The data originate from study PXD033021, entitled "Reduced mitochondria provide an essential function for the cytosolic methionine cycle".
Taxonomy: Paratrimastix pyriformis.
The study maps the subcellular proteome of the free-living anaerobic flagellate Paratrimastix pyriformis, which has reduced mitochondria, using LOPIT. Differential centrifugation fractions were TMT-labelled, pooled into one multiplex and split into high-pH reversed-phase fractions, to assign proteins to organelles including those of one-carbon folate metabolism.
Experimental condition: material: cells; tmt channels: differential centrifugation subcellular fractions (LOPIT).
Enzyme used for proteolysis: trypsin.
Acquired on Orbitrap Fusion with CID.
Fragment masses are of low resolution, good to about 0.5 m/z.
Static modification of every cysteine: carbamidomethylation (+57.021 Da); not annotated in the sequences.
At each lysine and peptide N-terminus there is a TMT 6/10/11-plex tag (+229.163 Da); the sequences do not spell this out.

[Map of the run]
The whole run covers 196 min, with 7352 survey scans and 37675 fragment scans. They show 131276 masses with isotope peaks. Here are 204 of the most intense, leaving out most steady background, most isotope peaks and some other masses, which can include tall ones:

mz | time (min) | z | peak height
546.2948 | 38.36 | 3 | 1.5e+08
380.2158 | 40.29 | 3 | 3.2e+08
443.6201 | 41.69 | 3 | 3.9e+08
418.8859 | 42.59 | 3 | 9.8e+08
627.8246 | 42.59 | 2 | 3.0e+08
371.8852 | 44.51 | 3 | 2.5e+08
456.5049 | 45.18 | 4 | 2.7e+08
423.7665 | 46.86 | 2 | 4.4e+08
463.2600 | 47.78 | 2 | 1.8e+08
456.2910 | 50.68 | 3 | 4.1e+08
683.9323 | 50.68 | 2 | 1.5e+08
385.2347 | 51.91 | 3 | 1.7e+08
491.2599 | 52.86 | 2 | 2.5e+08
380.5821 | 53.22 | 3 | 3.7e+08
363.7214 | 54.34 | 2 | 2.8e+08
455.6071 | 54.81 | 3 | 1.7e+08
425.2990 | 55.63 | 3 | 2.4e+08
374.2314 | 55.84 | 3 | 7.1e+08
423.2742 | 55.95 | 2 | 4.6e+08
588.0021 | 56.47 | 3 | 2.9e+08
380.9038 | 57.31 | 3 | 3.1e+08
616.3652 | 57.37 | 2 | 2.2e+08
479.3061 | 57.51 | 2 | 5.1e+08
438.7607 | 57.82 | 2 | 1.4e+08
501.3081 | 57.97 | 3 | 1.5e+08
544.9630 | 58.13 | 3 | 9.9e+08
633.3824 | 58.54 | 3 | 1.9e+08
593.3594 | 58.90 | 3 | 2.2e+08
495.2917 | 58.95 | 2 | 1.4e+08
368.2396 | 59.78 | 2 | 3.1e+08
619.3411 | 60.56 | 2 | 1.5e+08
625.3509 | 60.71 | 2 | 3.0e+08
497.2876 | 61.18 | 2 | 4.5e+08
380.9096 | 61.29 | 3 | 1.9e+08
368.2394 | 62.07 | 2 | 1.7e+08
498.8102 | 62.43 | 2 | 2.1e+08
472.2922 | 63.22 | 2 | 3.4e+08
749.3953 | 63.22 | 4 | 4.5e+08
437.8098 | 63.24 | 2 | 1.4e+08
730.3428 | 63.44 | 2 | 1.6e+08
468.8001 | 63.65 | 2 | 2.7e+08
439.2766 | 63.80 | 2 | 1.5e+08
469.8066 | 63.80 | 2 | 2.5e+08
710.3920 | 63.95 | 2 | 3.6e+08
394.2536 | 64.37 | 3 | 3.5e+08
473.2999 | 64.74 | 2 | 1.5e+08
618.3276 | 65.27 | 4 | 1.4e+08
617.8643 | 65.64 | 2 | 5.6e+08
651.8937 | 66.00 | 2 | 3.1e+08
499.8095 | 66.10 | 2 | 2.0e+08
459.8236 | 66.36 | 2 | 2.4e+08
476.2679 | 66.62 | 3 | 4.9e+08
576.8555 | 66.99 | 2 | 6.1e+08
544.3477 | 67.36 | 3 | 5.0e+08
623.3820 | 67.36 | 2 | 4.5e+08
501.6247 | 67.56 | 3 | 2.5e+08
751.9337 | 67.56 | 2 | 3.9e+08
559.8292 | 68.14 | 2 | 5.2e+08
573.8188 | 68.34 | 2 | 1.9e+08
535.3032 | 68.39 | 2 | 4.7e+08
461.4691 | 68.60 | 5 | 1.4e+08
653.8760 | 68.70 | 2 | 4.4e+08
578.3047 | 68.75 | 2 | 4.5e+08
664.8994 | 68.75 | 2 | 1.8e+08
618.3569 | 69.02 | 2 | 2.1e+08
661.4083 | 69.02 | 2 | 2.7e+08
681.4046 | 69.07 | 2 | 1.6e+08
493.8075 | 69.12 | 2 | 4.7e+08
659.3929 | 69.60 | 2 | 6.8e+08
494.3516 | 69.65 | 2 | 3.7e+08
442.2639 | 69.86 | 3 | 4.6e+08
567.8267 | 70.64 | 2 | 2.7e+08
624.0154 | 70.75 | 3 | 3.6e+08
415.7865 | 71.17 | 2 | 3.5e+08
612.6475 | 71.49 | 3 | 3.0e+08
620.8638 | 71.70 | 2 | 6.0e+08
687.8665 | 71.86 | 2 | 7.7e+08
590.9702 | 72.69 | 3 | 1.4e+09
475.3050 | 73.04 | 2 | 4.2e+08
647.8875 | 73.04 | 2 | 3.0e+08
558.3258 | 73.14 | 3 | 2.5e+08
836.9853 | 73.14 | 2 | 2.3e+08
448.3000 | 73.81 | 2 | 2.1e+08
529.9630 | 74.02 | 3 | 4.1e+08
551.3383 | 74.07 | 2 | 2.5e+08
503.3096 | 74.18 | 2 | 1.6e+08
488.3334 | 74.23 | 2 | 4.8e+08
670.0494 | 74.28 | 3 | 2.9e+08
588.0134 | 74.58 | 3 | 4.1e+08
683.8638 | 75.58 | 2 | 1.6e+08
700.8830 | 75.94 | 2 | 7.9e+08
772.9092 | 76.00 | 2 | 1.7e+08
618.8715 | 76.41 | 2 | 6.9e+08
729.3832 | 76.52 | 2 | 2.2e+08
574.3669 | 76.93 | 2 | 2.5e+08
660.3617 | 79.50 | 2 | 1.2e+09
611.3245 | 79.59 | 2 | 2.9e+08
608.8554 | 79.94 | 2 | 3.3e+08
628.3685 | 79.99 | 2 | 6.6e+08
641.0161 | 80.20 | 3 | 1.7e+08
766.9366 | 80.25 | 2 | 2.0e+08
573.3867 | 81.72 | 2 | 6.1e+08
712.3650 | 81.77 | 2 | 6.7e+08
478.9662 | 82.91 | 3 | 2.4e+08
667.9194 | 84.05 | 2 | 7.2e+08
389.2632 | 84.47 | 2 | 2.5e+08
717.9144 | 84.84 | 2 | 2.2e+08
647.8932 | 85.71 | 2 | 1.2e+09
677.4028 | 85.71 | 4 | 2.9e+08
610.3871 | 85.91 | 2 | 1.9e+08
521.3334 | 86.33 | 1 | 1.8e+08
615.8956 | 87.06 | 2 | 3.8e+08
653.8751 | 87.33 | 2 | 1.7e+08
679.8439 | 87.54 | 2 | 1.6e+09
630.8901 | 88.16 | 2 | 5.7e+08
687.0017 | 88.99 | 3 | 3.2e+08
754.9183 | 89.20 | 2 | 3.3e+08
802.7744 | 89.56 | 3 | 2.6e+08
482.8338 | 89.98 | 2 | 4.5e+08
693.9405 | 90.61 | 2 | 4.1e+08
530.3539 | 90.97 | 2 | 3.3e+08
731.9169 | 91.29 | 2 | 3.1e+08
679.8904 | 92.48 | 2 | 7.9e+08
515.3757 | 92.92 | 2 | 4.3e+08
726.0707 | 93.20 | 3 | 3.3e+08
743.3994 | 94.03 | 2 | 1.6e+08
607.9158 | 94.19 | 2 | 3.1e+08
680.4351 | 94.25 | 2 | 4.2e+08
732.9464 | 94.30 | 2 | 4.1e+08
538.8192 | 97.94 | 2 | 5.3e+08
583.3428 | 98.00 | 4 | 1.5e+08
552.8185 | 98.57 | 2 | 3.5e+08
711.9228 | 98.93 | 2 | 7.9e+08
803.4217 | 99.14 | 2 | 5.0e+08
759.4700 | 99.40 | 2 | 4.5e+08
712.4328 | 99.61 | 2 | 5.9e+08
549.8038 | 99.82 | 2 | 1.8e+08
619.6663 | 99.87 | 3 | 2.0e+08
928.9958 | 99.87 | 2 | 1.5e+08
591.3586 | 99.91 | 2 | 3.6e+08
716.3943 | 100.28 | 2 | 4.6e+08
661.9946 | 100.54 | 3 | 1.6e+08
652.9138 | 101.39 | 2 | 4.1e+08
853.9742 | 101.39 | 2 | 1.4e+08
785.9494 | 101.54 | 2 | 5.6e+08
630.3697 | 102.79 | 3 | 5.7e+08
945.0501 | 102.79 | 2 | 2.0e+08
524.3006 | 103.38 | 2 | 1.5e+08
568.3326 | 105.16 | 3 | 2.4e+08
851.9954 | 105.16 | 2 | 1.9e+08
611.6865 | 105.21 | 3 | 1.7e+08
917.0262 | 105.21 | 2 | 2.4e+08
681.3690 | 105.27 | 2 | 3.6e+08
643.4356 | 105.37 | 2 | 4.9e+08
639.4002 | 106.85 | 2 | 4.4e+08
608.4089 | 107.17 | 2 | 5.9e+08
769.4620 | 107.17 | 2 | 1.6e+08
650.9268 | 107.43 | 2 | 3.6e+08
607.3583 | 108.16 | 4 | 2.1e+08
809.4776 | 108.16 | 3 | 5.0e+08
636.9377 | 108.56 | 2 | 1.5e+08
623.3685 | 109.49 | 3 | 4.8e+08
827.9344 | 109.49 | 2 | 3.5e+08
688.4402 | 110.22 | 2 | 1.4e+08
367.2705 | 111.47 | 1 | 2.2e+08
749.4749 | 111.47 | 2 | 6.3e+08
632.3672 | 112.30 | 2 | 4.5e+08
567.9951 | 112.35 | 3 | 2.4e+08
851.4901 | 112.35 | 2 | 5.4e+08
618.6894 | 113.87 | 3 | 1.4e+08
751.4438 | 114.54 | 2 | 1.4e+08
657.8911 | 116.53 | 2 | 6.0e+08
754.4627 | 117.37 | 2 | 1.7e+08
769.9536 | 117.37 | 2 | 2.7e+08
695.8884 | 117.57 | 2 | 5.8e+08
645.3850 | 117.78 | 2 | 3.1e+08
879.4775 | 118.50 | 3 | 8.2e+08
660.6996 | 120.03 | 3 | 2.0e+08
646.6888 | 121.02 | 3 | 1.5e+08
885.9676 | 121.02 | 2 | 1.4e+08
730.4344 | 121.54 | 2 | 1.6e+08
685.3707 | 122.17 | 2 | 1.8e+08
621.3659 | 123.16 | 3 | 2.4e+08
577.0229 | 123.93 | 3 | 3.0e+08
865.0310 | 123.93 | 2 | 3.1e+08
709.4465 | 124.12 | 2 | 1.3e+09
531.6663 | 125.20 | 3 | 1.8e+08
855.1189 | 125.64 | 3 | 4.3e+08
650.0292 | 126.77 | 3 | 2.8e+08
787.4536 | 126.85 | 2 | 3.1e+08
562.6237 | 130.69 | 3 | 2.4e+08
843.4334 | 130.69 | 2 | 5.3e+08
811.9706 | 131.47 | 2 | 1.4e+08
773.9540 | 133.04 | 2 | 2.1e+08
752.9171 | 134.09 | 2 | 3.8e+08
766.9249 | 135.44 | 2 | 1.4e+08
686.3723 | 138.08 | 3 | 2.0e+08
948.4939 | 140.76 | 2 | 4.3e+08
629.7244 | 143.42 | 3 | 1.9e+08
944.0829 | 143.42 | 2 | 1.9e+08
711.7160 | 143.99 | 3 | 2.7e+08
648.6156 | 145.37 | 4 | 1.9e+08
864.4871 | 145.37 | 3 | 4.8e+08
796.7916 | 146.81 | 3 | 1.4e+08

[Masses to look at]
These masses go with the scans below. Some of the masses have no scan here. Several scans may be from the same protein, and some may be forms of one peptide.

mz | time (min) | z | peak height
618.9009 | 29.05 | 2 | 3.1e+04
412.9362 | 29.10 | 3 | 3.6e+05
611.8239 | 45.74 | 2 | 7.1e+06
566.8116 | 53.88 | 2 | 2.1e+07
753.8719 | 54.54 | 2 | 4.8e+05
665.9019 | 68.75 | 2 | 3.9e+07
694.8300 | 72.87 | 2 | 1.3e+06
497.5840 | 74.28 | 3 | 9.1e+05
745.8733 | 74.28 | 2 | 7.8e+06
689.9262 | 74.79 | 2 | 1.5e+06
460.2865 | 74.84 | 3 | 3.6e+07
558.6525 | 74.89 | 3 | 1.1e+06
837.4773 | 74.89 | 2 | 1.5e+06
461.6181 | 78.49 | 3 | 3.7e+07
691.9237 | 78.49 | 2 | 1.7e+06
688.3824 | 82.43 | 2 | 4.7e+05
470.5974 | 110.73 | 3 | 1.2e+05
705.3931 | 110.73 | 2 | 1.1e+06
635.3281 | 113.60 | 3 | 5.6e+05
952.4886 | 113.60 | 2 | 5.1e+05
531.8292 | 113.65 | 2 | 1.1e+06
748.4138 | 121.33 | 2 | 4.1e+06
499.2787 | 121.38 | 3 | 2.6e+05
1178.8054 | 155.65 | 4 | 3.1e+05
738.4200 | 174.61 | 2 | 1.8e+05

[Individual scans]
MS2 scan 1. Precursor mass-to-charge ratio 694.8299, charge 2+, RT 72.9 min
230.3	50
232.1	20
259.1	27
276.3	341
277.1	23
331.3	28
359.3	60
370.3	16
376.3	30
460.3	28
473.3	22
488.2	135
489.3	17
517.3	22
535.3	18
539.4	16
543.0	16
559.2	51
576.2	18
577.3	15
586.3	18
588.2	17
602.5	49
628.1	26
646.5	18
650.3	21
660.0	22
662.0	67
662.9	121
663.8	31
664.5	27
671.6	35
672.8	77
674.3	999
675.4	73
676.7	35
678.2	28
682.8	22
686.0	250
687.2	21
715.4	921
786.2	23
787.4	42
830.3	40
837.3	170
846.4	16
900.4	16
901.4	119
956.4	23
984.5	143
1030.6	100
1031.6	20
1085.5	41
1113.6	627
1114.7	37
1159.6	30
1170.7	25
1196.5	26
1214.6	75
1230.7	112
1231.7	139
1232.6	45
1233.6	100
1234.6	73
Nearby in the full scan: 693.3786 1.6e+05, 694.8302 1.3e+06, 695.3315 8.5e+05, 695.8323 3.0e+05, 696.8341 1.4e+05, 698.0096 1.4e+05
Likeliest peptide: EEADYFETR, 99%
Protein: AAA+ ATPase domain-containing protein (PAPYR_7459, A0ABQ8UIB8)
Matched peaks:
230.3	50	n/a
232.1	20	n/a
259.1	27	y2-NH3
276.3	341	y2
277.1	23	n/a
331.3	28	a1
359.3	60	b1
370.3	16	n/a
376.3	30	n/a
460.3	28	a2
473.3	22	n/a
488.2	135	b2
489.3	17	b2 M+1
517.3	22	n/a
535.3	18	n/a
539.4	16	n/a
543.0	16	n/a
559.2	51	b3
576.2	18	n/a
577.3	15	n/a
586.3	18	n/a
588.2	17	n/a
602.5	49	n/a
628.1	26	n/a
646.5	18	n/a
650.3	21	n/a
660.0	22	n/a
662.0	67	n/a
662.9	121	n/a
663.8	31	n/a
664.5	27	n/a
671.6	35	n/a
672.8	77	n/a
674.3	999	b4
675.4	73	b4 M+1
676.7	35	n/a
678.2	28	n/a
682.8	22	n/a
686.0	250	precursor-H2O++
687.2	21	n/a
715.4	921	y5
786.2	23	n/a
787.4	42	n/a
830.3	40	y6
837.3	170	b5
846.4	16	n/a
900.4	16	n/a
901.4	119	y7
956.4	23	n/a
984.5	143	b6
1030.6	100	y8
1031.6	20	y8 M+1
1085.5	41	a7
1113.6	627	b7
1114.7	37	b7 M+1
1159.6	30	n/a
1170.7	25	n/a
1196.5	26	b8-H2O
1214.6	75	b8
1230.7	112	n/a
1231.7	139	n/a
1232.6	45	n/a
1233.6	100	n/a
1234.6	73	n/a

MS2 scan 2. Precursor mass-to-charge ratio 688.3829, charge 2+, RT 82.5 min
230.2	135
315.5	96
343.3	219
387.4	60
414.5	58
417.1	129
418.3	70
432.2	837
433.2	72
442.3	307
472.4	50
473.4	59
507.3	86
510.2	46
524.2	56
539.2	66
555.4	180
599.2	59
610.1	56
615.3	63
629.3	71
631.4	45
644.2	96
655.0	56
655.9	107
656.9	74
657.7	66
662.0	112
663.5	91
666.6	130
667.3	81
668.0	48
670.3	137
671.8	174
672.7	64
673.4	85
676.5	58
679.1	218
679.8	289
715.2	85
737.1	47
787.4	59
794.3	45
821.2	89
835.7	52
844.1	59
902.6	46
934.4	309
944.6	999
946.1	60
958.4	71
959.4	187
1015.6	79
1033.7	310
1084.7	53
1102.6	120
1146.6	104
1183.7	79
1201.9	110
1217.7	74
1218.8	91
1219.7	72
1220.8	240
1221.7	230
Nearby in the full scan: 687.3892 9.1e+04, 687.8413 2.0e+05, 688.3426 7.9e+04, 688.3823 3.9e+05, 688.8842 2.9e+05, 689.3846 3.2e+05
Likeliest peptide: LVLCNDASVR, 99%
Protein: E3 ubiquitin-protein ligase listerin (PAPYR_2248, A0ABQ8UT10)
Matched peaks:
230.2	135	n/a
315.5	96	n/a
343.3	219	b1
387.4	60	n/a
414.5	58	a2
417.1	129	n/a
418.3	70	n/a
432.2	837	y4
433.2	72	y4 M+1
442.3	307	b2
472.4	50	n/a
473.4	59	n/a
507.3	86	n/a
510.2	46	n/a
524.2	56	n/a
539.2	66	n/a
555.4	180	b3
599.2	59	n/a
610.1	56	n/a
615.3	63	n/a
629.3	71	n/a
631.4	45	n/a
644.2	96	n/a
655.0	56	n/a
655.9	107	n/a
656.9	74	n/a
657.7	66	n/a
662.0	112	n/a
663.5	91	n/a
666.6	130	n/a
667.3	81	n/a
668.0	48	n/a
670.3	137	n/a
671.8	174	n/a
672.7	64	n/a
673.4	85	n/a
676.5	58	n/a
679.1	218	n/a
679.8	289	n/a
715.2	85	n/a
737.1	47	n/a
787.4	59	n/a
794.3	45	n/a
821.2	89	y7
835.7	52	n/a
844.1	59	n/a
902.6	46	n/a
934.4	309	y8
944.6	999	b6
946.1	60	n/a
958.4	71	n/a
959.4	187	n/a
1015.6	79	n/a
1033.7	310	y9
1084.7	53	b8-H2O
1102.6	120	b8
1146.6	104	n/a
1183.7	79	b9-H2O
1201.9	110	n/a
1217.7	74	n/a
1218.8	91	n/a
1219.7	72	n/a
1220.8	240	n/a
1221.7	230	n/a

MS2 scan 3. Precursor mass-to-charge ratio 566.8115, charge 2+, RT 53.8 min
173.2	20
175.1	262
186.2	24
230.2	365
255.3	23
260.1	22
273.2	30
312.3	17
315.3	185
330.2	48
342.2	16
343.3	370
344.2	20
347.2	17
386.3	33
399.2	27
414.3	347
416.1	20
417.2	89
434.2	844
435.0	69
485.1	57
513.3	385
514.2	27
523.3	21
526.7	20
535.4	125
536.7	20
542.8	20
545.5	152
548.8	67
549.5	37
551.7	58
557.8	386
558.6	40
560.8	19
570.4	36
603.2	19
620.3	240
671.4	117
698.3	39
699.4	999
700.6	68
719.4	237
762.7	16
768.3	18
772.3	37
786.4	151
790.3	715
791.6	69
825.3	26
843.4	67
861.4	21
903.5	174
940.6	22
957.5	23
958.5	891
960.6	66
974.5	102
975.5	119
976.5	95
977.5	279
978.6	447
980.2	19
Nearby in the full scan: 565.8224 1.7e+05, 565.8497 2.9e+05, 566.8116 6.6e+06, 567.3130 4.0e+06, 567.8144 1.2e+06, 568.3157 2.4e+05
Likeliest peptide: IAVGESGDR, 99%
Protein: 60S ribosomal protein L11 (PAPYR_9402, A0ABQ8UFL0)
Matched peaks:
173.2	20	n/a
175.1	262	y1
186.2	24	n/a
230.2	365	n/a
255.3	23	n/a
260.1	22	n/a
273.2	30	n/a
312.3	17	n/a
315.3	185	a1
330.2	48	y3-NH3
342.2	16	n/a
343.3	370	b1
344.2	20	n/a
347.2	17	y3
386.3	33	a2
399.2	27	n/a
414.3	347	b2
416.1	20	y4-H2O
417.2	89	y4-NH3
434.2	844	y4
435.0	69	y4 M+1
485.1	57	n/a
513.3	385	b3
514.2	27	b3 M+1
523.3	21	n/a
526.7	20	n/a
535.4	125	n/a
536.7	20	n/a
542.8	20	n/a
545.5	152	n/a
548.8	67	n/a
549.5	37	n/a
551.7	58	n/a
557.8	386	precursor-H2O++
558.6	40	n/a
560.8	19	n/a
570.4	36	b4
603.2	19	y6-NH3
620.3	240	y6
671.4	117	a5
698.3	39	n/a
699.4	999	b5
700.6	68	b5 M+1
719.4	237	y7
762.7	16	n/a
768.3	18	n/a
772.3	37	y8-H2O
786.4	151	b6
790.3	715	y8
791.6	69	n/a
825.3	26	n/a
843.4	67	b7
861.4	21	n/a
903.5	174	n/a
940.6	22	b8-H2O
957.5	23	n/a
958.5	891	b8
960.6	66	n/a
974.5	102	n/a
975.5	119	n/a
976.5	95	n/a
977.5	279	n/a
978.6	447	n/a
980.2	19	n/a

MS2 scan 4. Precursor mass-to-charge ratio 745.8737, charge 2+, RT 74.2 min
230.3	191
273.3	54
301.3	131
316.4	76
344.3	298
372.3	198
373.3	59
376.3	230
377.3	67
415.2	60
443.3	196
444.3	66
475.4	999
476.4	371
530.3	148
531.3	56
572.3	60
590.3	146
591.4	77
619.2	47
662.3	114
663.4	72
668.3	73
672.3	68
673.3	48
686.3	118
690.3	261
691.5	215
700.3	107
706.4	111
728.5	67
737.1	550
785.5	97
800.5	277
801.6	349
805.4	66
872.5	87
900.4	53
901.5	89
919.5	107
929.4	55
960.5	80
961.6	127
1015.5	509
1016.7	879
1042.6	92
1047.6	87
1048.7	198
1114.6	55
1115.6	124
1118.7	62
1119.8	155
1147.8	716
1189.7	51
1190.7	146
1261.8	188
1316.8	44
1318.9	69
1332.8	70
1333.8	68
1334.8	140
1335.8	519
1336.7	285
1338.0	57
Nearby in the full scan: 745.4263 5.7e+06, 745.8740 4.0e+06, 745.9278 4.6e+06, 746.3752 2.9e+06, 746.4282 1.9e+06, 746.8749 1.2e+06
Likeliest peptide: NPMNVSGLCNR, 99%
Protein: Protein MAK16 homolog (PAPYR_2647, A0ABQ8URN0)
Matched peaks:
230.3	191	n/a
273.3	54	n/a
301.3	131	n/a
316.4	76	a1
344.3	298	b1
372.3	198	n/a
373.3	59	n/a
376.3	230	n/a
377.3	67	n/a
415.2	60	n/a
443.3	196	n/a
444.3	66	n/a
475.4	999	n/a
476.4	371	n/a
530.3	148	n/a
531.3	56	n/a
572.3	60	b3
590.3	146	n/a
591.4	77	n/a
619.2	47	y5
662.3	114	n/a
663.4	72	n/a
668.3	73	b4-H2O
672.3	68	n/a
673.3	48	n/a
686.3	118	b4
690.3	261	n/a
691.5	215	n/a
700.3	107	n/a
706.4	111	y6
728.5	67	n/a
737.1	550	precursor-H2O++
785.5	97	b5
800.5	277	n/a
801.6	349	n/a
805.4	66	y7
872.5	87	b6
900.4	53	n/a
901.5	89	y8-H2O or a7
919.5	107	y8
929.4	55	b7
960.5	80	n/a
961.6	127	n/a
1015.5	509	n/a
1016.7	879	n/a
1042.6	92	b8
1047.6	87	n/a
1048.7	198	n/a
1114.6	55	n/a
1115.6	124	n/a
1118.7	62	n/a
1119.8	155	n/a
1147.8	716	y10
1189.7	51	n/a
1190.7	146	n/a
1261.8	188	n/a
1316.8	44	b10
1318.9	69	n/a
1332.8	70	n/a
1333.8	68	n/a
1334.8	140	n/a
1335.8	519	n/a
1336.7	285	n/a
1338.0	57	n/a

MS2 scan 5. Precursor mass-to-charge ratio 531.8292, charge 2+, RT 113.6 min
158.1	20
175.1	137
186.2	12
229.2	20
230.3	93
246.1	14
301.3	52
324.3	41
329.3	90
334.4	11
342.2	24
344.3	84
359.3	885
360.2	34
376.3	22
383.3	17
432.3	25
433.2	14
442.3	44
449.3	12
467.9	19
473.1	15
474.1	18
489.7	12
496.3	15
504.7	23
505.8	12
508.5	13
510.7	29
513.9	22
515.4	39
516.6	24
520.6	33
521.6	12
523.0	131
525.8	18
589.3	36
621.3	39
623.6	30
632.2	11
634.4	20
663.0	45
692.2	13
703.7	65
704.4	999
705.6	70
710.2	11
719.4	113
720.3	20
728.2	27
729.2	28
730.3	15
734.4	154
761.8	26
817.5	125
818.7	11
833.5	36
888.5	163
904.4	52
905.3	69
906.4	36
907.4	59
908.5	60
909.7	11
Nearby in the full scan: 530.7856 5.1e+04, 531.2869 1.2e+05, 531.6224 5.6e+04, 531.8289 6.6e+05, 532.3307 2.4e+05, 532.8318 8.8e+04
Likeliest peptide: VLFDLAR, 99%
Protein: AAA+ ATPase domain-containing protein (PAPYR_7459, A0ABQ8UIB8)
Matched peaks:
158.1	20	n/a
175.1	137	y1
186.2	12	n/a
229.2	20	n/a
230.3	93	n/a
246.1	14	n/a
301.3	52	a1
324.3	41	n/a
329.3	90	b1
334.4	11	n/a
342.2	24	y3-NH3
344.3	84	n/a
359.3	885	y3
360.2	34	y3 M+1
376.3	22	n/a
383.3	17	n/a
432.3	25	n/a
433.2	14	n/a
442.3	44	b2
449.3	12	n/a
467.9	19	n/a
473.1	15	n/a
474.1	18	n/a
489.7	12	n/a
496.3	15	n/a
504.7	23	n/a
505.8	12	n/a
508.5	13	n/a
510.7	29	n/a
513.9	22	n/a
515.4	39	n/a
516.6	24	n/a
520.6	33	n/a
521.6	12	n/a
523.0	131	precursor-H2O++
525.8	18	n/a
589.3	36	b3
621.3	39	y5
623.6	30	n/a
632.2	11	n/a
634.4	20	n/a
663.0	45	n/a
692.2	13	n/a
703.7	65	n/a
704.4	999	b4
705.6	70	n/a
710.2	11	n/a
719.4	113	n/a
720.3	20	n/a
728.2	27	n/a
729.2	28	n/a
730.3	15	n/a
734.4	154	y6
761.8	26	n/a
817.5	125	b5
818.7	11	n/a
833.5	36	n/a
888.5	163	b6
904.4	52	n/a
905.3	69	n/a
906.4	36	n/a
907.4	59	n/a
908.5	60	n/a
909.7	11	n/a

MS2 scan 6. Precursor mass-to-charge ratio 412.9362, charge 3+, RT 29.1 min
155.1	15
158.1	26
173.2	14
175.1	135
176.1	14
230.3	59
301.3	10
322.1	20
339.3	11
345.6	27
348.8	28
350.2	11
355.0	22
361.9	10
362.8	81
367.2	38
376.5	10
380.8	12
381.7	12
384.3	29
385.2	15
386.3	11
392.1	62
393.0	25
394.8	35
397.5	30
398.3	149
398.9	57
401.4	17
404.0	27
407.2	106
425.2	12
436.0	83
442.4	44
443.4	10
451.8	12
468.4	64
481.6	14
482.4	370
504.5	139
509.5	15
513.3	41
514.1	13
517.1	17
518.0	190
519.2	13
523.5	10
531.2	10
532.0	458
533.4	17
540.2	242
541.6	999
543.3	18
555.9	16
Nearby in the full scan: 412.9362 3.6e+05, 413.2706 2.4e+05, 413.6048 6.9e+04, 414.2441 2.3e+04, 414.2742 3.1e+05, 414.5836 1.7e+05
Likeliest peptide: HKAPAVR, 90%
Protein: E3 ubiquitin-protein ligase listerin (PAPYR_2248, A0ABQ8UT10)
Matched peaks:
155.1	15	n/a
158.1	26	y1-NH3
173.2	14	n/a
175.1	135	y1
176.1	14	n/a
230.3	59	n/a
301.3	10	n/a
322.1	20	n/a
339.3	11	n/a
345.6	27	n/a
348.8	28	n/a
350.2	11	n/a
355.0	22	n/a
361.9	10	n/a
362.8	81	b2++
367.2	38	b1
376.5	10	n/a
380.8	12	n/a
381.7	12	n/a
384.3	29	n/a
385.2	15	n/a
386.3	11	n/a
392.1	62	n/a
393.0	25	n/a
394.8	35	n/a
397.5	30	n/a
398.3	149	b3++
398.9	57	n/a
401.4	17	n/a
404.0	27	n/a
407.2	106	precursor-H2O+++
425.2	12	n/a
436.0	83	y6++
442.4	44	y4
443.4	10	y4 M+1
451.8	12	n/a
468.4	64	n/a
481.6	14	n/a
482.4	370	b5++
504.5	139	n/a
509.5	15	n/a
513.3	41	y5
514.1	13	y5 M+1
517.1	17	n/a
518.0	190	n/a
519.2	13	n/a
523.5	10	n/a
531.2	10	n/a
532.0	458	b6++
533.4	17	n/a
540.2	242	n/a
541.6	999	n/a
543.3	18	n/a
555.9	16	n/a

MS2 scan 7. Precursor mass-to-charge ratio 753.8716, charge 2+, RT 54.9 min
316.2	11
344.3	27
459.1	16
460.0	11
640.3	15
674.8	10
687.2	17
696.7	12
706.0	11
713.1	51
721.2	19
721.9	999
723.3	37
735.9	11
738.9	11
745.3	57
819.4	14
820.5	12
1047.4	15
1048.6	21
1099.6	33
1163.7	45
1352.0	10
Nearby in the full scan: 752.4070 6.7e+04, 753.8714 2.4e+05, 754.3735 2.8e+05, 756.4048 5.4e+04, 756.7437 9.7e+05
Likeliest peptide: NPM(ox)NVSGLCNR, 90%
Protein: Protein MAK16 homolog (PAPYR_2647, A0ABQ8URN0)
Matched peaks:
316.2	11	n/a
344.3	27	b1
459.1	16	n/a
460.0	11	n/a
640.3	15	n/a
674.8	10	n/a
687.2	17	n/a
696.7	12	n/a
706.0	11	n/a
713.1	51	n/a
721.2	19	n/a
721.9	999	n/a
723.3	37	n/a
735.9	11	n/a
738.9	11	n/a
745.3	57	n/a
819.4	14	n/a
820.5	12	n/a
1047.4	15	n/a
1048.6	21	y9-H2O
1099.6	33	n/a
1163.7	45	y10
1352.0	10	n/a

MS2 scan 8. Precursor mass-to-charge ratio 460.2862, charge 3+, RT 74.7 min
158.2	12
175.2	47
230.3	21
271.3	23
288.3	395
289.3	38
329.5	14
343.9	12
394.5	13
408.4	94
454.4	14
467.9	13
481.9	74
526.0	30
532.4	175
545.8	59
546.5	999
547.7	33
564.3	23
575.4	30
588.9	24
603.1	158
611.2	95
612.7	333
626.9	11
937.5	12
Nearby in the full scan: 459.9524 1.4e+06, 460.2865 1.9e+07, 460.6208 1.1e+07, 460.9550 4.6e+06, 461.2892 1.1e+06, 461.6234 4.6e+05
Likeliest peptide: VKEFELR, 99%
Protein: 60S ribosomal protein L11 (PAPYR_9402, A0ABQ8UFL0)
Matched peaks:
158.2	12	n/a
175.2	47	y1
230.3	21	n/a
271.3	23	y2-NH3
288.3	395	y2
289.3	38	n/a
329.5	14	n/a
343.9	12	n/a
394.5	13	n/a
408.4	94	b3++
454.4	14	n/a
467.9	13	n/a
481.9	74	b4++
526.0	30	y6++
532.4	175	n/a
545.8	59	n/a
546.5	999	b5++
547.7	33	n/a
564.3	23	y4
575.4	30	n/a
588.9	24	n/a
603.1	158	b6++
611.2	95	n/a
612.7	333	n/a
626.9	11	n/a
937.5	12	n/a

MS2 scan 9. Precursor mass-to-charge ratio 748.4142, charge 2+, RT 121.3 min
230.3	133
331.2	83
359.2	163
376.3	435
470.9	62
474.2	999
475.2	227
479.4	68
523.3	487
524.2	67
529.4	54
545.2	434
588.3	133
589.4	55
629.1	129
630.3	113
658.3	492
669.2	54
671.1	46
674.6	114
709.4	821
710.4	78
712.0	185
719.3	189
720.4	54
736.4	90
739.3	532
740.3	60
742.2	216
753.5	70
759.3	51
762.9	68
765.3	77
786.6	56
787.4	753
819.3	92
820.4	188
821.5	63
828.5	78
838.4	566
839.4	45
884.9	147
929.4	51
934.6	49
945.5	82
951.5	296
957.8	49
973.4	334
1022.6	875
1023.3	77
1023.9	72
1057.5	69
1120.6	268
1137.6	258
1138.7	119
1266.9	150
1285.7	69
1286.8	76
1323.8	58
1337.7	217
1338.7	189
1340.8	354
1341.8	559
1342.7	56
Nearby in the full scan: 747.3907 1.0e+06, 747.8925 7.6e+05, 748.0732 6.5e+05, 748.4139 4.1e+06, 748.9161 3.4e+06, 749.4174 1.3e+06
Likeliest peptide: EDAIEWFK, 99%
Protein: 60S ribosomal protein L11 (PAPYR_9402, A0ABQ8UFL0)
Matched peaks:
230.3	133	n/a
331.2	83	a1
359.2	163	b1
376.3	435	y1
470.9	62	n/a
474.2	999	b2
475.2	227	b2 M+1
479.4	68	n/a
523.3	487	y2
524.2	67	y2 M+1
529.4	54	n/a
545.2	434	b3
588.3	133	n/a
589.4	55	n/a
629.1	129	n/a
630.3	113	a4
658.3	492	b4
669.2	54	n/a
671.1	46	n/a
674.6	114	n/a
709.4	821	y3
710.4	78	y3 M+1
712.0	185	n/a
719.3	189	n/a
720.4	54	n/a
736.4	90	n/a
739.3	532	precursor-H2O++
740.3	60	n/a
742.2	216	n/a
753.5	70	n/a
759.3	51	a5
762.9	68	n/a
765.3	77	n/a
786.6	56	n/a
787.4	753	b5
819.3	92	n/a
820.4	188	y4-H2O
821.5	63	n/a
828.5	78	n/a
838.4	566	y4
839.4	45	y4 M+1
884.9	147	n/a
929.4	51	n/a
934.6	49	y5-NH3
945.5	82	n/a
951.5	296	y5
957.8	49	n/a
973.4	334	b6
1022.6	875	y6
1023.3	77	n/a
1023.9	72	n/a
1057.5	69	n/a
1120.6	268	b7
1137.6	258	y7
1138.7	119	y7 M+1
1266.9	150	n/a
1285.7	69	n/a
1286.8	76	n/a
1323.8	58	n/a
1337.7	217	n/a
1338.7	189	n/a
1340.8	354	n/a
1341.8	559	n/a
1342.7	56	n/a

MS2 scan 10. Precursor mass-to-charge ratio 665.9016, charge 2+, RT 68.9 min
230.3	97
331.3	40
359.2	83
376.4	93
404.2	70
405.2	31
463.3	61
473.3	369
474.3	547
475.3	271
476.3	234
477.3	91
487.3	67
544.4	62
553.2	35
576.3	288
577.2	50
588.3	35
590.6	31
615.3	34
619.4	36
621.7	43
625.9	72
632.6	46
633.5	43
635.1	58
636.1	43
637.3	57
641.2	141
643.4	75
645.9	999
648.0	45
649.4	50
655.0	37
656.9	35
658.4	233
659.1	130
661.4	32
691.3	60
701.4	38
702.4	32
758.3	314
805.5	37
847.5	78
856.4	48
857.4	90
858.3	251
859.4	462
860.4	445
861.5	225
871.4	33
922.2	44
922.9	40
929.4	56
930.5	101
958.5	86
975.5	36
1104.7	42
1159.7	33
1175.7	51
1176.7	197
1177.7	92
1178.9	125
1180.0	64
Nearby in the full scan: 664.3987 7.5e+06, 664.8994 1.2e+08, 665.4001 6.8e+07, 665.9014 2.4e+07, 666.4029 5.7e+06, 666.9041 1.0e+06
Likeliest peptide: none found

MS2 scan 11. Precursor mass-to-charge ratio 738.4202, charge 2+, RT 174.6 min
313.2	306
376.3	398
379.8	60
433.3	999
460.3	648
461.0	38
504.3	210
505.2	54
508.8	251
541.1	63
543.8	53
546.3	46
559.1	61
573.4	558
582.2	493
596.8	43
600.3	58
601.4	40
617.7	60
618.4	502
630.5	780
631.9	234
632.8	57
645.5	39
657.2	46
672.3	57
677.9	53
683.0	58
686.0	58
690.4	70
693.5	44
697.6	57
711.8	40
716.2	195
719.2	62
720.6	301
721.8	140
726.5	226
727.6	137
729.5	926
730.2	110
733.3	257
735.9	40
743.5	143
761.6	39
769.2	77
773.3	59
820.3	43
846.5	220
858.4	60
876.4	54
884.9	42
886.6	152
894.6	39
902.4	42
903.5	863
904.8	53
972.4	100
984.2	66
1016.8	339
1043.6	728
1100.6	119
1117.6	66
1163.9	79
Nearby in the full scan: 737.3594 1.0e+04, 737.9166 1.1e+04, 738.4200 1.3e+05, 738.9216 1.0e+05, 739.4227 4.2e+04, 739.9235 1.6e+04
Likeliest peptide: unknown

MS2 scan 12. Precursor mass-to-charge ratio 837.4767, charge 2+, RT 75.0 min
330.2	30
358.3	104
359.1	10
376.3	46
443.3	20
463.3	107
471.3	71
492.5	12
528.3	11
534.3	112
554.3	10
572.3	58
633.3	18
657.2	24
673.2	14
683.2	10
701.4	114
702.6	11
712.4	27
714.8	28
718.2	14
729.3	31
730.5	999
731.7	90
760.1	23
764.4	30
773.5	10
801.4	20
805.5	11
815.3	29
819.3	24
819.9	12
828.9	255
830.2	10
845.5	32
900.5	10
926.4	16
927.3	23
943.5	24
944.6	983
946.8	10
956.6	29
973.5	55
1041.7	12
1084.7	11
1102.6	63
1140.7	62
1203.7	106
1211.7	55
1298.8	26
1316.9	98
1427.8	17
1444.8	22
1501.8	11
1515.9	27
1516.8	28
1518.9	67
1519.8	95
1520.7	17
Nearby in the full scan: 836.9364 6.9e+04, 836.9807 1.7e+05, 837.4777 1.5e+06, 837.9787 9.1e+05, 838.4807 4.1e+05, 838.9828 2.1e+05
Likeliest peptide: QLTEQN(deam)PVASK, 95%
Protein: 60S ribosomal protein L11 (PAPYR_9402, A0ABQ8UFL0)
Matched peaks:
330.2	30	a1
358.3	104	b1
359.1	10	b1 M+1
376.3	46	y1
443.3	20	a2
463.3	107	y2
471.3	71	b2
492.5	12	n/a
528.3	11	n/a
534.3	112	y3
554.3	10	n/a
572.3	58	b3
633.3	18	n/a
657.2	24	n/a
673.2	14	n/a
683.2	10	n/a
701.4	114	b4
702.6	11	n/a
712.4	27	y5-H2O
714.8	28	n/a
718.2	14	n/a
729.3	31	n/a
730.5	999	y5
731.7	90	n/a
760.1	23	n/a
764.4	30	n/a
773.5	10	n/a
801.4	20	a5
805.5	11	n/a
815.3	29	n/a
819.3	24	n/a
819.9	12	n/a
828.9	255	n/a
830.2	10	n/a
845.5	32	y6
900.5	10	n/a
926.4	16	n/a
927.3	23	n/a
943.5	24	n/a
944.6	983	b6
946.8	10	n/a
956.6	29	y7-NH3
973.5	55	y7
1041.7	12	n/a
1084.7	11	n/a
1102.6	63	y8
1140.7	62	b8
1203.7	106	y9
1211.7	55	b9
1298.8	26	n/a
1316.9	98	y10
1427.8	17	n/a
1444.8	22	n/a
1501.8	11	n/a
1515.9	27	n/a
1516.8	28	n/a
1518.9	67	n/a
1519.8	95	n/a
1520.7	17	n/a

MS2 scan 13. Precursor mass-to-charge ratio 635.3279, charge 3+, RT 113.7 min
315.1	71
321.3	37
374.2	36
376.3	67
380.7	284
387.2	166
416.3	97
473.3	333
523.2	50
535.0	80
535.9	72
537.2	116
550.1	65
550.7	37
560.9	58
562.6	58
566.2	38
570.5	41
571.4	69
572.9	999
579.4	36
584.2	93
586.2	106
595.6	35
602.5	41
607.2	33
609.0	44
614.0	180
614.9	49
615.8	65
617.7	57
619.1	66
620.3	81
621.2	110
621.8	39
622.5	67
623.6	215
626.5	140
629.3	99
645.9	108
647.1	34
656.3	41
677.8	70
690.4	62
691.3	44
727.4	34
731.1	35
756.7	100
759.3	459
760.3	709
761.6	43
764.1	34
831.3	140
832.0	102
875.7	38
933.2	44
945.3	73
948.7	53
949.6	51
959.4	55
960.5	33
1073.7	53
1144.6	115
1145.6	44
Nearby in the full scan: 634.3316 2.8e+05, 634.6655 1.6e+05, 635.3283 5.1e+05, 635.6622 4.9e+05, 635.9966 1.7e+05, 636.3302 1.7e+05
Likeliest peptide: NCAALWQAPLYPDR, 99%
Protein: E3 ubiquitin-protein ligase listerin (PAPYR_2248, A0ABQ8UT10)
Matched peaks:
315.1	71	n/a
321.3	37	n/a
374.2	36	n/a
376.3	67	n/a
380.7	284	y6++
387.2	166	y3
416.3	97	y7++
473.3	333	b6++
523.2	50	n/a
535.0	80	n/a
535.9	72	n/a
537.2	116	b7++
550.1	65	n/a
550.7	37	n/a
560.9	58	n/a
562.6	58	n/a
566.2	38	n/a
570.5	41	n/a
571.4	69	n/a
572.9	999	b8++
579.4	36	n/a
584.2	93	n/a
586.2	106	n/a
595.6	35	n/a
602.5	41	n/a
607.2	33	n/a
609.0	44	n/a
614.0	180	n/a
614.9	49	n/a
615.8	65	n/a
617.7	57	n/a
619.1	66	n/a
620.3	81	n/a
621.2	110	n/a
621.8	39	n/a
622.5	67	n/a
623.6	215	n/a
626.5	140	n/a
629.3	99	n/a
645.9	108	n/a
647.1	34	n/a
656.3	41	n/a
677.8	70	b10++
690.4	62	n/a
691.3	44	n/a
727.4	34	n/a
731.1	35	n/a
756.7	100	n/a
759.3	459	b5 or b11++
760.3	709	y6
761.6	43	n/a
764.1	34	n/a
831.3	140	y7
832.0	102	n/a
875.7	38	n/a
933.2	44	n/a
945.3	73	b6
948.7	53	n/a
949.6	51	n/a
959.4	55	y8
960.5	33	y8 M+1
1073.7	53	n/a
1144.6	115	b8
1145.6	44	n/a

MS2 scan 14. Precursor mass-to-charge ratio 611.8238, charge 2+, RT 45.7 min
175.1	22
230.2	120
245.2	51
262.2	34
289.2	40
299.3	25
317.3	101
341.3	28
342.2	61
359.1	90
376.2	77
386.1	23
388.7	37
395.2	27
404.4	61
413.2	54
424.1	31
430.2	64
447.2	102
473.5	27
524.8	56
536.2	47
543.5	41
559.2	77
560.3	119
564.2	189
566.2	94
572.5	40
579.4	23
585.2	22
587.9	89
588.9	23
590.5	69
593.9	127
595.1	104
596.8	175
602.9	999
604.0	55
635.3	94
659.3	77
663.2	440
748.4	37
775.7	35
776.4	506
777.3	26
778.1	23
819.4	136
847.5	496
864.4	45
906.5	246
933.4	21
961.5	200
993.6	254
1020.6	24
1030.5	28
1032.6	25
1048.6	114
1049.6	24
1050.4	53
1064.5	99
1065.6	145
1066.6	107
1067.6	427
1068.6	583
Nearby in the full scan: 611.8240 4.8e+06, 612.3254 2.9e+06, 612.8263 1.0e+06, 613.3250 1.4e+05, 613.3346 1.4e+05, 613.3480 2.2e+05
Likeliest peptide: SSCVLANSR, 99%
Protein: Protein MAK16 homolog (PAPYR_2647, A0ABQ8URN0)
Matched peaks:
175.1	22	y1
230.2	120	n/a
245.2	51	y2-NH3
262.2	34	y2
289.2	40	a1
299.3	25	n/a
317.3	101	b1
341.3	28	n/a
342.2	61	n/a
359.1	90	y3-NH3
376.2	77	n/a
386.1	23	b2-H2O
388.7	37	n/a
395.2	27	n/a
404.4	61	b2
413.2	54	n/a
424.1	31	n/a
430.2	64	y4-NH3
447.2	102	y4
473.5	27	n/a
524.8	56	n/a
536.2	47	a3
543.5	41	n/a
559.2	77	n/a
560.3	119	y5
564.2	189	b3
566.2	94	n/a
572.5	40	n/a
579.4	23	n/a
585.2	22	n/a
587.9	89	n/a
588.9	23	n/a
590.5	69	n/a
593.9	127	n/a
595.1	104	n/a
596.8	175	n/a
602.9	999	precursor-H2O++
604.0	55	n/a
635.3	94	a4
659.3	77	y6
663.2	440	b4
748.4	37	a5
775.7	35	n/a
776.4	506	b5
777.3	26	b5 M+1
778.1	23	n/a
819.4	136	y7
847.5	496	b6
864.4	45	n/a
906.5	246	y8
933.4	21	n/a
961.5	200	b7
993.6	254	n/a
1020.6	24	a8
1030.5	28	b8-H2O
1032.6	25	n/a
1048.6	114	b8
1049.6	24	b8 M+1
1050.4	53	n/a
1064.5	99	n/a
1065.6	145	n/a
1066.6	107	n/a
1067.6	427	n/a
1068.6	583	n/a

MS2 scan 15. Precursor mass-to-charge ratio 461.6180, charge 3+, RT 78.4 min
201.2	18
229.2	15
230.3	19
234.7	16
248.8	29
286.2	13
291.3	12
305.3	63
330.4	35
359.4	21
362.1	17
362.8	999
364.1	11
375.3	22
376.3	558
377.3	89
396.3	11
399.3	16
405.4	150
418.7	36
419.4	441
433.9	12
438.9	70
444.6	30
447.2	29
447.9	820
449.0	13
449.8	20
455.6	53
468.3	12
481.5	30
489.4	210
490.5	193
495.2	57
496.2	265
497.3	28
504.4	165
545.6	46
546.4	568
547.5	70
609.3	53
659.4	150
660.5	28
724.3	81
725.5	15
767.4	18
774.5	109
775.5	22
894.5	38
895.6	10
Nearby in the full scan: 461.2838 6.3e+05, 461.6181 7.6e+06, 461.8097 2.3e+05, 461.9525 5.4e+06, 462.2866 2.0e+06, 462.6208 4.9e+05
Likeliest peptide: EHIDLGIK, 99%
Protein: 60S ribosomal protein L11 (PAPYR_9402, A0ABQ8UFL0)
Matched peaks:
201.2	18	n/a
229.2	15	n/a
230.3	19	n/a
234.7	16	n/a
248.8	29	b2++
286.2	13	n/a
291.3	12	n/a
305.3	63	b3++
330.4	35	y4++
359.4	21	n/a
362.1	17	n/a
362.8	999	b4++
364.1	11	n/a
375.3	22	n/a
376.3	558	y1
377.3	89	y1 M+1
396.3	11	n/a
399.3	16	n/a
405.4	150	n/a
418.7	36	n/a
419.4	441	b5++
433.9	12	n/a
438.9	70	b6-H2O++
444.6	30	y6++
447.2	29	n/a
447.9	820	b6++
449.0	13	n/a
449.8	20	n/a
455.6	53	precursor-H2O+++
468.3	12	n/a
481.5	30	n/a
489.4	210	y2
490.5	193	n/a
495.2	57	n/a
496.2	265	b2
497.3	28	b2 M+1
504.4	165	b7++
545.6	46	n/a
546.4	568	y3
547.5	70	y3 M+1
609.3	53	b3
659.4	150	y4
660.5	28	y4 M+1
724.3	81	b4
725.5	15	b4 M+1
767.4	18	n/a
774.5	109	y5
775.5	22	y5 M+1
894.5	38	b6
895.6	10	b6 M+1

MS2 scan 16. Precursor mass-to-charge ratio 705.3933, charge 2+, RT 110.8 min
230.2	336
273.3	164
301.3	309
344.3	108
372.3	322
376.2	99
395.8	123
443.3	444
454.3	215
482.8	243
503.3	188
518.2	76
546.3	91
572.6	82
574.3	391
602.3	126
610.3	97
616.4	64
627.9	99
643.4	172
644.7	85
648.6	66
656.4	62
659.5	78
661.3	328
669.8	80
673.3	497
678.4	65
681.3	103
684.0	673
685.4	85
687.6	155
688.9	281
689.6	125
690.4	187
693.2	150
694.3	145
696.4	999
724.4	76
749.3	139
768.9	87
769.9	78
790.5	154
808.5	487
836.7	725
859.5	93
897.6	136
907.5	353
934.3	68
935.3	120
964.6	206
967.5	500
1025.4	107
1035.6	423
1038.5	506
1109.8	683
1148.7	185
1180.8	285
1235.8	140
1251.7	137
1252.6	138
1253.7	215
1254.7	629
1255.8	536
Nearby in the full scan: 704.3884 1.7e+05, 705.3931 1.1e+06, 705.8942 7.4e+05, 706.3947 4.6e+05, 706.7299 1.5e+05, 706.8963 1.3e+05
Likeliest peptide: AAAMSFVGALSR, 99%
Protein: E3 ubiquitin-protein ligase listerin (PAPYR_2248, A0ABQ8UT10)
Matched peaks:
230.2	336	n/a
273.3	164	a1
301.3	309	b1
344.3	108	a2
372.3	322	b2
376.2	99	n/a
395.8	123	n/a
443.3	444	b3
454.3	215	n/a
482.8	243	n/a
503.3	188	y5
518.2	76	n/a
546.3	91	a4 or y11-H2O++
572.6	82	n/a
574.3	391	b4
602.3	126	y6
610.3	97	n/a
616.4	64	n/a
627.9	99	n/a
643.4	172	b5-H2O
644.7	85	n/a
648.6	66	n/a
656.4	62	n/a
659.5	78	n/a
661.3	328	b5
669.8	80	n/a
673.3	497	n/a
678.4	65	n/a
681.3	103	n/a
684.0	673	n/a
685.4	85	n/a
687.6	155	n/a
688.9	281	n/a
689.6	125	n/a
690.4	187	n/a
693.2	150	n/a
694.3	145	n/a
696.4	999	precursor-H2O++
724.4	76	n/a
749.3	139	y7
768.9	87	n/a
769.9	78	n/a
790.5	154	b6-H2O
808.5	487	b6
836.7	725	y8
859.5	93	n/a
897.6	136	n/a
907.5	353	b7
934.3	68	n/a
935.3	120	n/a
964.6	206	b8
967.5	500	y9
1025.4	107	n/a
1035.6	423	b9
1038.5	506	y10
1109.8	683	y11
1148.7	185	b10
1180.8	285	n/a
1235.8	140	b11
1251.7	137	n/a
1252.6	138	n/a
1253.7	215	n/a
1254.7	629	n/a
1255.8	536	n/a

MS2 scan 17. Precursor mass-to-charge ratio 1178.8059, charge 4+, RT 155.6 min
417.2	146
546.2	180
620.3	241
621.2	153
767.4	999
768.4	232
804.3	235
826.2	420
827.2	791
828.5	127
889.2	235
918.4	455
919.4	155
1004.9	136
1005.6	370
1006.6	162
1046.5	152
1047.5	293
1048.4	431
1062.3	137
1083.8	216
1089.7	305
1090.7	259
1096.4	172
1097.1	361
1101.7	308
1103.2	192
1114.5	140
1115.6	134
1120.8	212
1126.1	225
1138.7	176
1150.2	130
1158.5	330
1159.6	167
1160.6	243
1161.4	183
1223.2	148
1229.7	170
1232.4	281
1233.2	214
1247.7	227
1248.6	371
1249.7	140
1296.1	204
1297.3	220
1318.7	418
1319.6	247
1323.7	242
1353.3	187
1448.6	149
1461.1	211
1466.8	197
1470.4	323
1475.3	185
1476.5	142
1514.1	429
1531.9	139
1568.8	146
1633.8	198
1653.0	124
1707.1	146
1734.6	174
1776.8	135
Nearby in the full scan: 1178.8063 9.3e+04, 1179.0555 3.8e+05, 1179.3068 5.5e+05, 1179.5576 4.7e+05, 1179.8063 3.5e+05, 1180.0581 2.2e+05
Likeliest peptide: IYNFPPQAYEQALDELQTSDQQQSQLEAAEENEEELER, 90%
Protein: Protein MAK16 homolog (PAPYR_2647, A0ABQ8URN0)
Matched peaks:
417.2	146	y3
546.2	180	y4
620.3	241	b3
621.2	153	n/a
767.4	999	b4
768.4	232	b4 M+1
804.3	235	y6
826.2	420	n/a
827.2	791	n/a
828.5	127	n/a
889.2	235	n/a
918.4	455	y7
919.4	155	y7 M+1
1004.9	136	n/a
1005.6	370	n/a
1006.6	162	n/a
1046.5	152	n/a
1047.5	293	y8
1048.4	431	n/a
1062.3	137	n/a
1083.8	216	n/a
1089.7	305	b7
1090.7	259	b7 M+1
1096.4	172	n/a
1097.1	361	n/a
1101.7	308	n/a
1103.2	192	n/a
1114.5	140	n/a
1115.6	134	n/a
1120.8	212	n/a
1126.1	225	n/a
1138.7	176	n/a
1150.2	130	n/a
1158.5	330	y9-H2O
1159.6	167	y9-H2O M+1
1160.6	243	b8
1161.4	183	n/a
1223.2	148	n/a
1229.7	170	n/a
1232.4	281	y21++
1233.2	214	n/a
1247.7	227	y10
1248.6	371	n/a
1249.7	140	n/a
1296.1	204	y22++
1297.3	220	n/a
1318.7	418	y11
1319.6	247	y11 M+1
1323.7	242	b9
1353.3	187	n/a
1448.6	149	n/a
1461.1	211	n/a
1466.8	197	n/a
1470.4	323	n/a
1475.3	185	n/a
1476.5	142	n/a
1514.1	429	n/a
1531.9	139	n/a
1568.8	146	n/a
1633.8	198	b12-H2O or b26++
1653.0	124	n/a
1707.1	146	n/a
1734.6	174	n/a
1776.8	135	y30++

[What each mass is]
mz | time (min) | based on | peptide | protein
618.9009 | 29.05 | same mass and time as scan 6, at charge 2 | HKAPAVR | E3 ubiquitin-protein ligase listerin (A0ABQ8UT10)
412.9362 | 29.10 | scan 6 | HKAPAVR | E3 ubiquitin-protein ligase listerin (A0ABQ8UT10)
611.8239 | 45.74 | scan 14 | SSCVLANSR | Protein MAK16 homolog (A0ABQ8URN0)
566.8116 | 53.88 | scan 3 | IAVGESGDR | 60S ribosomal protein L11 (A0ABQ8UFL0)
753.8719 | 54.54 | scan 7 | NPM(ox)NVSGLCNR | Protein MAK16 homolog (A0ABQ8URN0)
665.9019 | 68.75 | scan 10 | unknown | -
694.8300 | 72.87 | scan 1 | EEADYFETR | AAA+ ATPase domain-containing protein (A0ABQ8UIB8)
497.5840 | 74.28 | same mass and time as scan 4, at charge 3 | NPMNVSGLCNR | Protein MAK16 homolog (A0ABQ8URN0)
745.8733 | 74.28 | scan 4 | NPMNVSGLCNR | Protein MAK16 homolog (A0ABQ8URN0)
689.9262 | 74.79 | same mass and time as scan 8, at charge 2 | VKEFELR | 60S ribosomal protein L11 (A0ABQ8UFL0)
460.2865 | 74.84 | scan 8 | VKEFELR | 60S ribosomal protein L11 (A0ABQ8UFL0)
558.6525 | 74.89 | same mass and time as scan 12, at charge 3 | QLTEQN(deam)PVASK | 60S ribosomal protein L11 (A0ABQ8UFL0)
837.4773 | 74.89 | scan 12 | QLTEQN(deam)PVASK | 60S ribosomal protein L11 (A0ABQ8UFL0)
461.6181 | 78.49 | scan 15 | EHIDLGIK | 60S ribosomal protein L11 (A0ABQ8UFL0)
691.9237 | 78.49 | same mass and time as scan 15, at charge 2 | EHIDLGIK | 60S ribosomal protein L11 (A0ABQ8UFL0)
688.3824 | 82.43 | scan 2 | LVLCNDASVR | E3 ubiquitin-protein ligase listerin (A0ABQ8UT10)
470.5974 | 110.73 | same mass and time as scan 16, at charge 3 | AAAMSFVGALSR | E3 ubiquitin-protein ligase listerin (A0ABQ8UT10)
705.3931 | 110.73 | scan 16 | AAAMSFVGALSR | E3 ubiquitin-protein ligase listerin (A0ABQ8UT10)
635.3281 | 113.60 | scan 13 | NCAALWQAPLYPDR | E3 ubiquitin-protein ligase listerin (A0ABQ8UT10)
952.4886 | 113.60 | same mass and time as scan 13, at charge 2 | NCAALWQAPLYPDR | E3 ubiquitin-protein ligase listerin (A0ABQ8UT10)
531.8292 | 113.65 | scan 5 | VLFDLAR | AAA+ ATPase domain-containing protein (A0ABQ8UIB8)
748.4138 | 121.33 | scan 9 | EDAIEWFK | 60S ribosomal protein L11 (A0ABQ8UFL0)
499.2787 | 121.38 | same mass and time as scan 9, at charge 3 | EDAIEWFK | 60S ribosomal protein L11 (A0ABQ8UFL0)
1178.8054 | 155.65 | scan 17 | IYNFPPQAYEQALDELQTSDQQQSQLEAAEENEEELER | Protein MAK16 homolog (A0ABQ8URN0)
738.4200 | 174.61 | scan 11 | unknown | -

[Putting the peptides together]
- Scans 1 and 5: 2 peptides of AAA+ ATPase domain-containing protein (PAPYR_7459, A0ABQ8UIB8). These scans cover residues 368-376 and 494-500 of its 998 residues.
- Scans 2, 6, 13 and 16: 4 peptides of E3 ubiquitin-protein ligase listerin (PAPYR_2248, A0ABQ8UT10). These scans cover residues 95-104, 242-260 and 305-318 of its 438 residues.
- Scans 3, 8, 9, 12 and 15: 5 peptides of 60S ribosomal protein L11 (PAPYR_9402, A0ABQ8UFL0). These scans cover residues 64-72, 82-92, 129-135, 151-158 and 200-207 of its 489 residues.
- Scans 4, 7, 14 and 17: 3 peptides of Protein MAK16 homolog (PAPYR_2647, A0ABQ8URN0). These scans cover residues 30-49 and 176-213 of its 232 residues.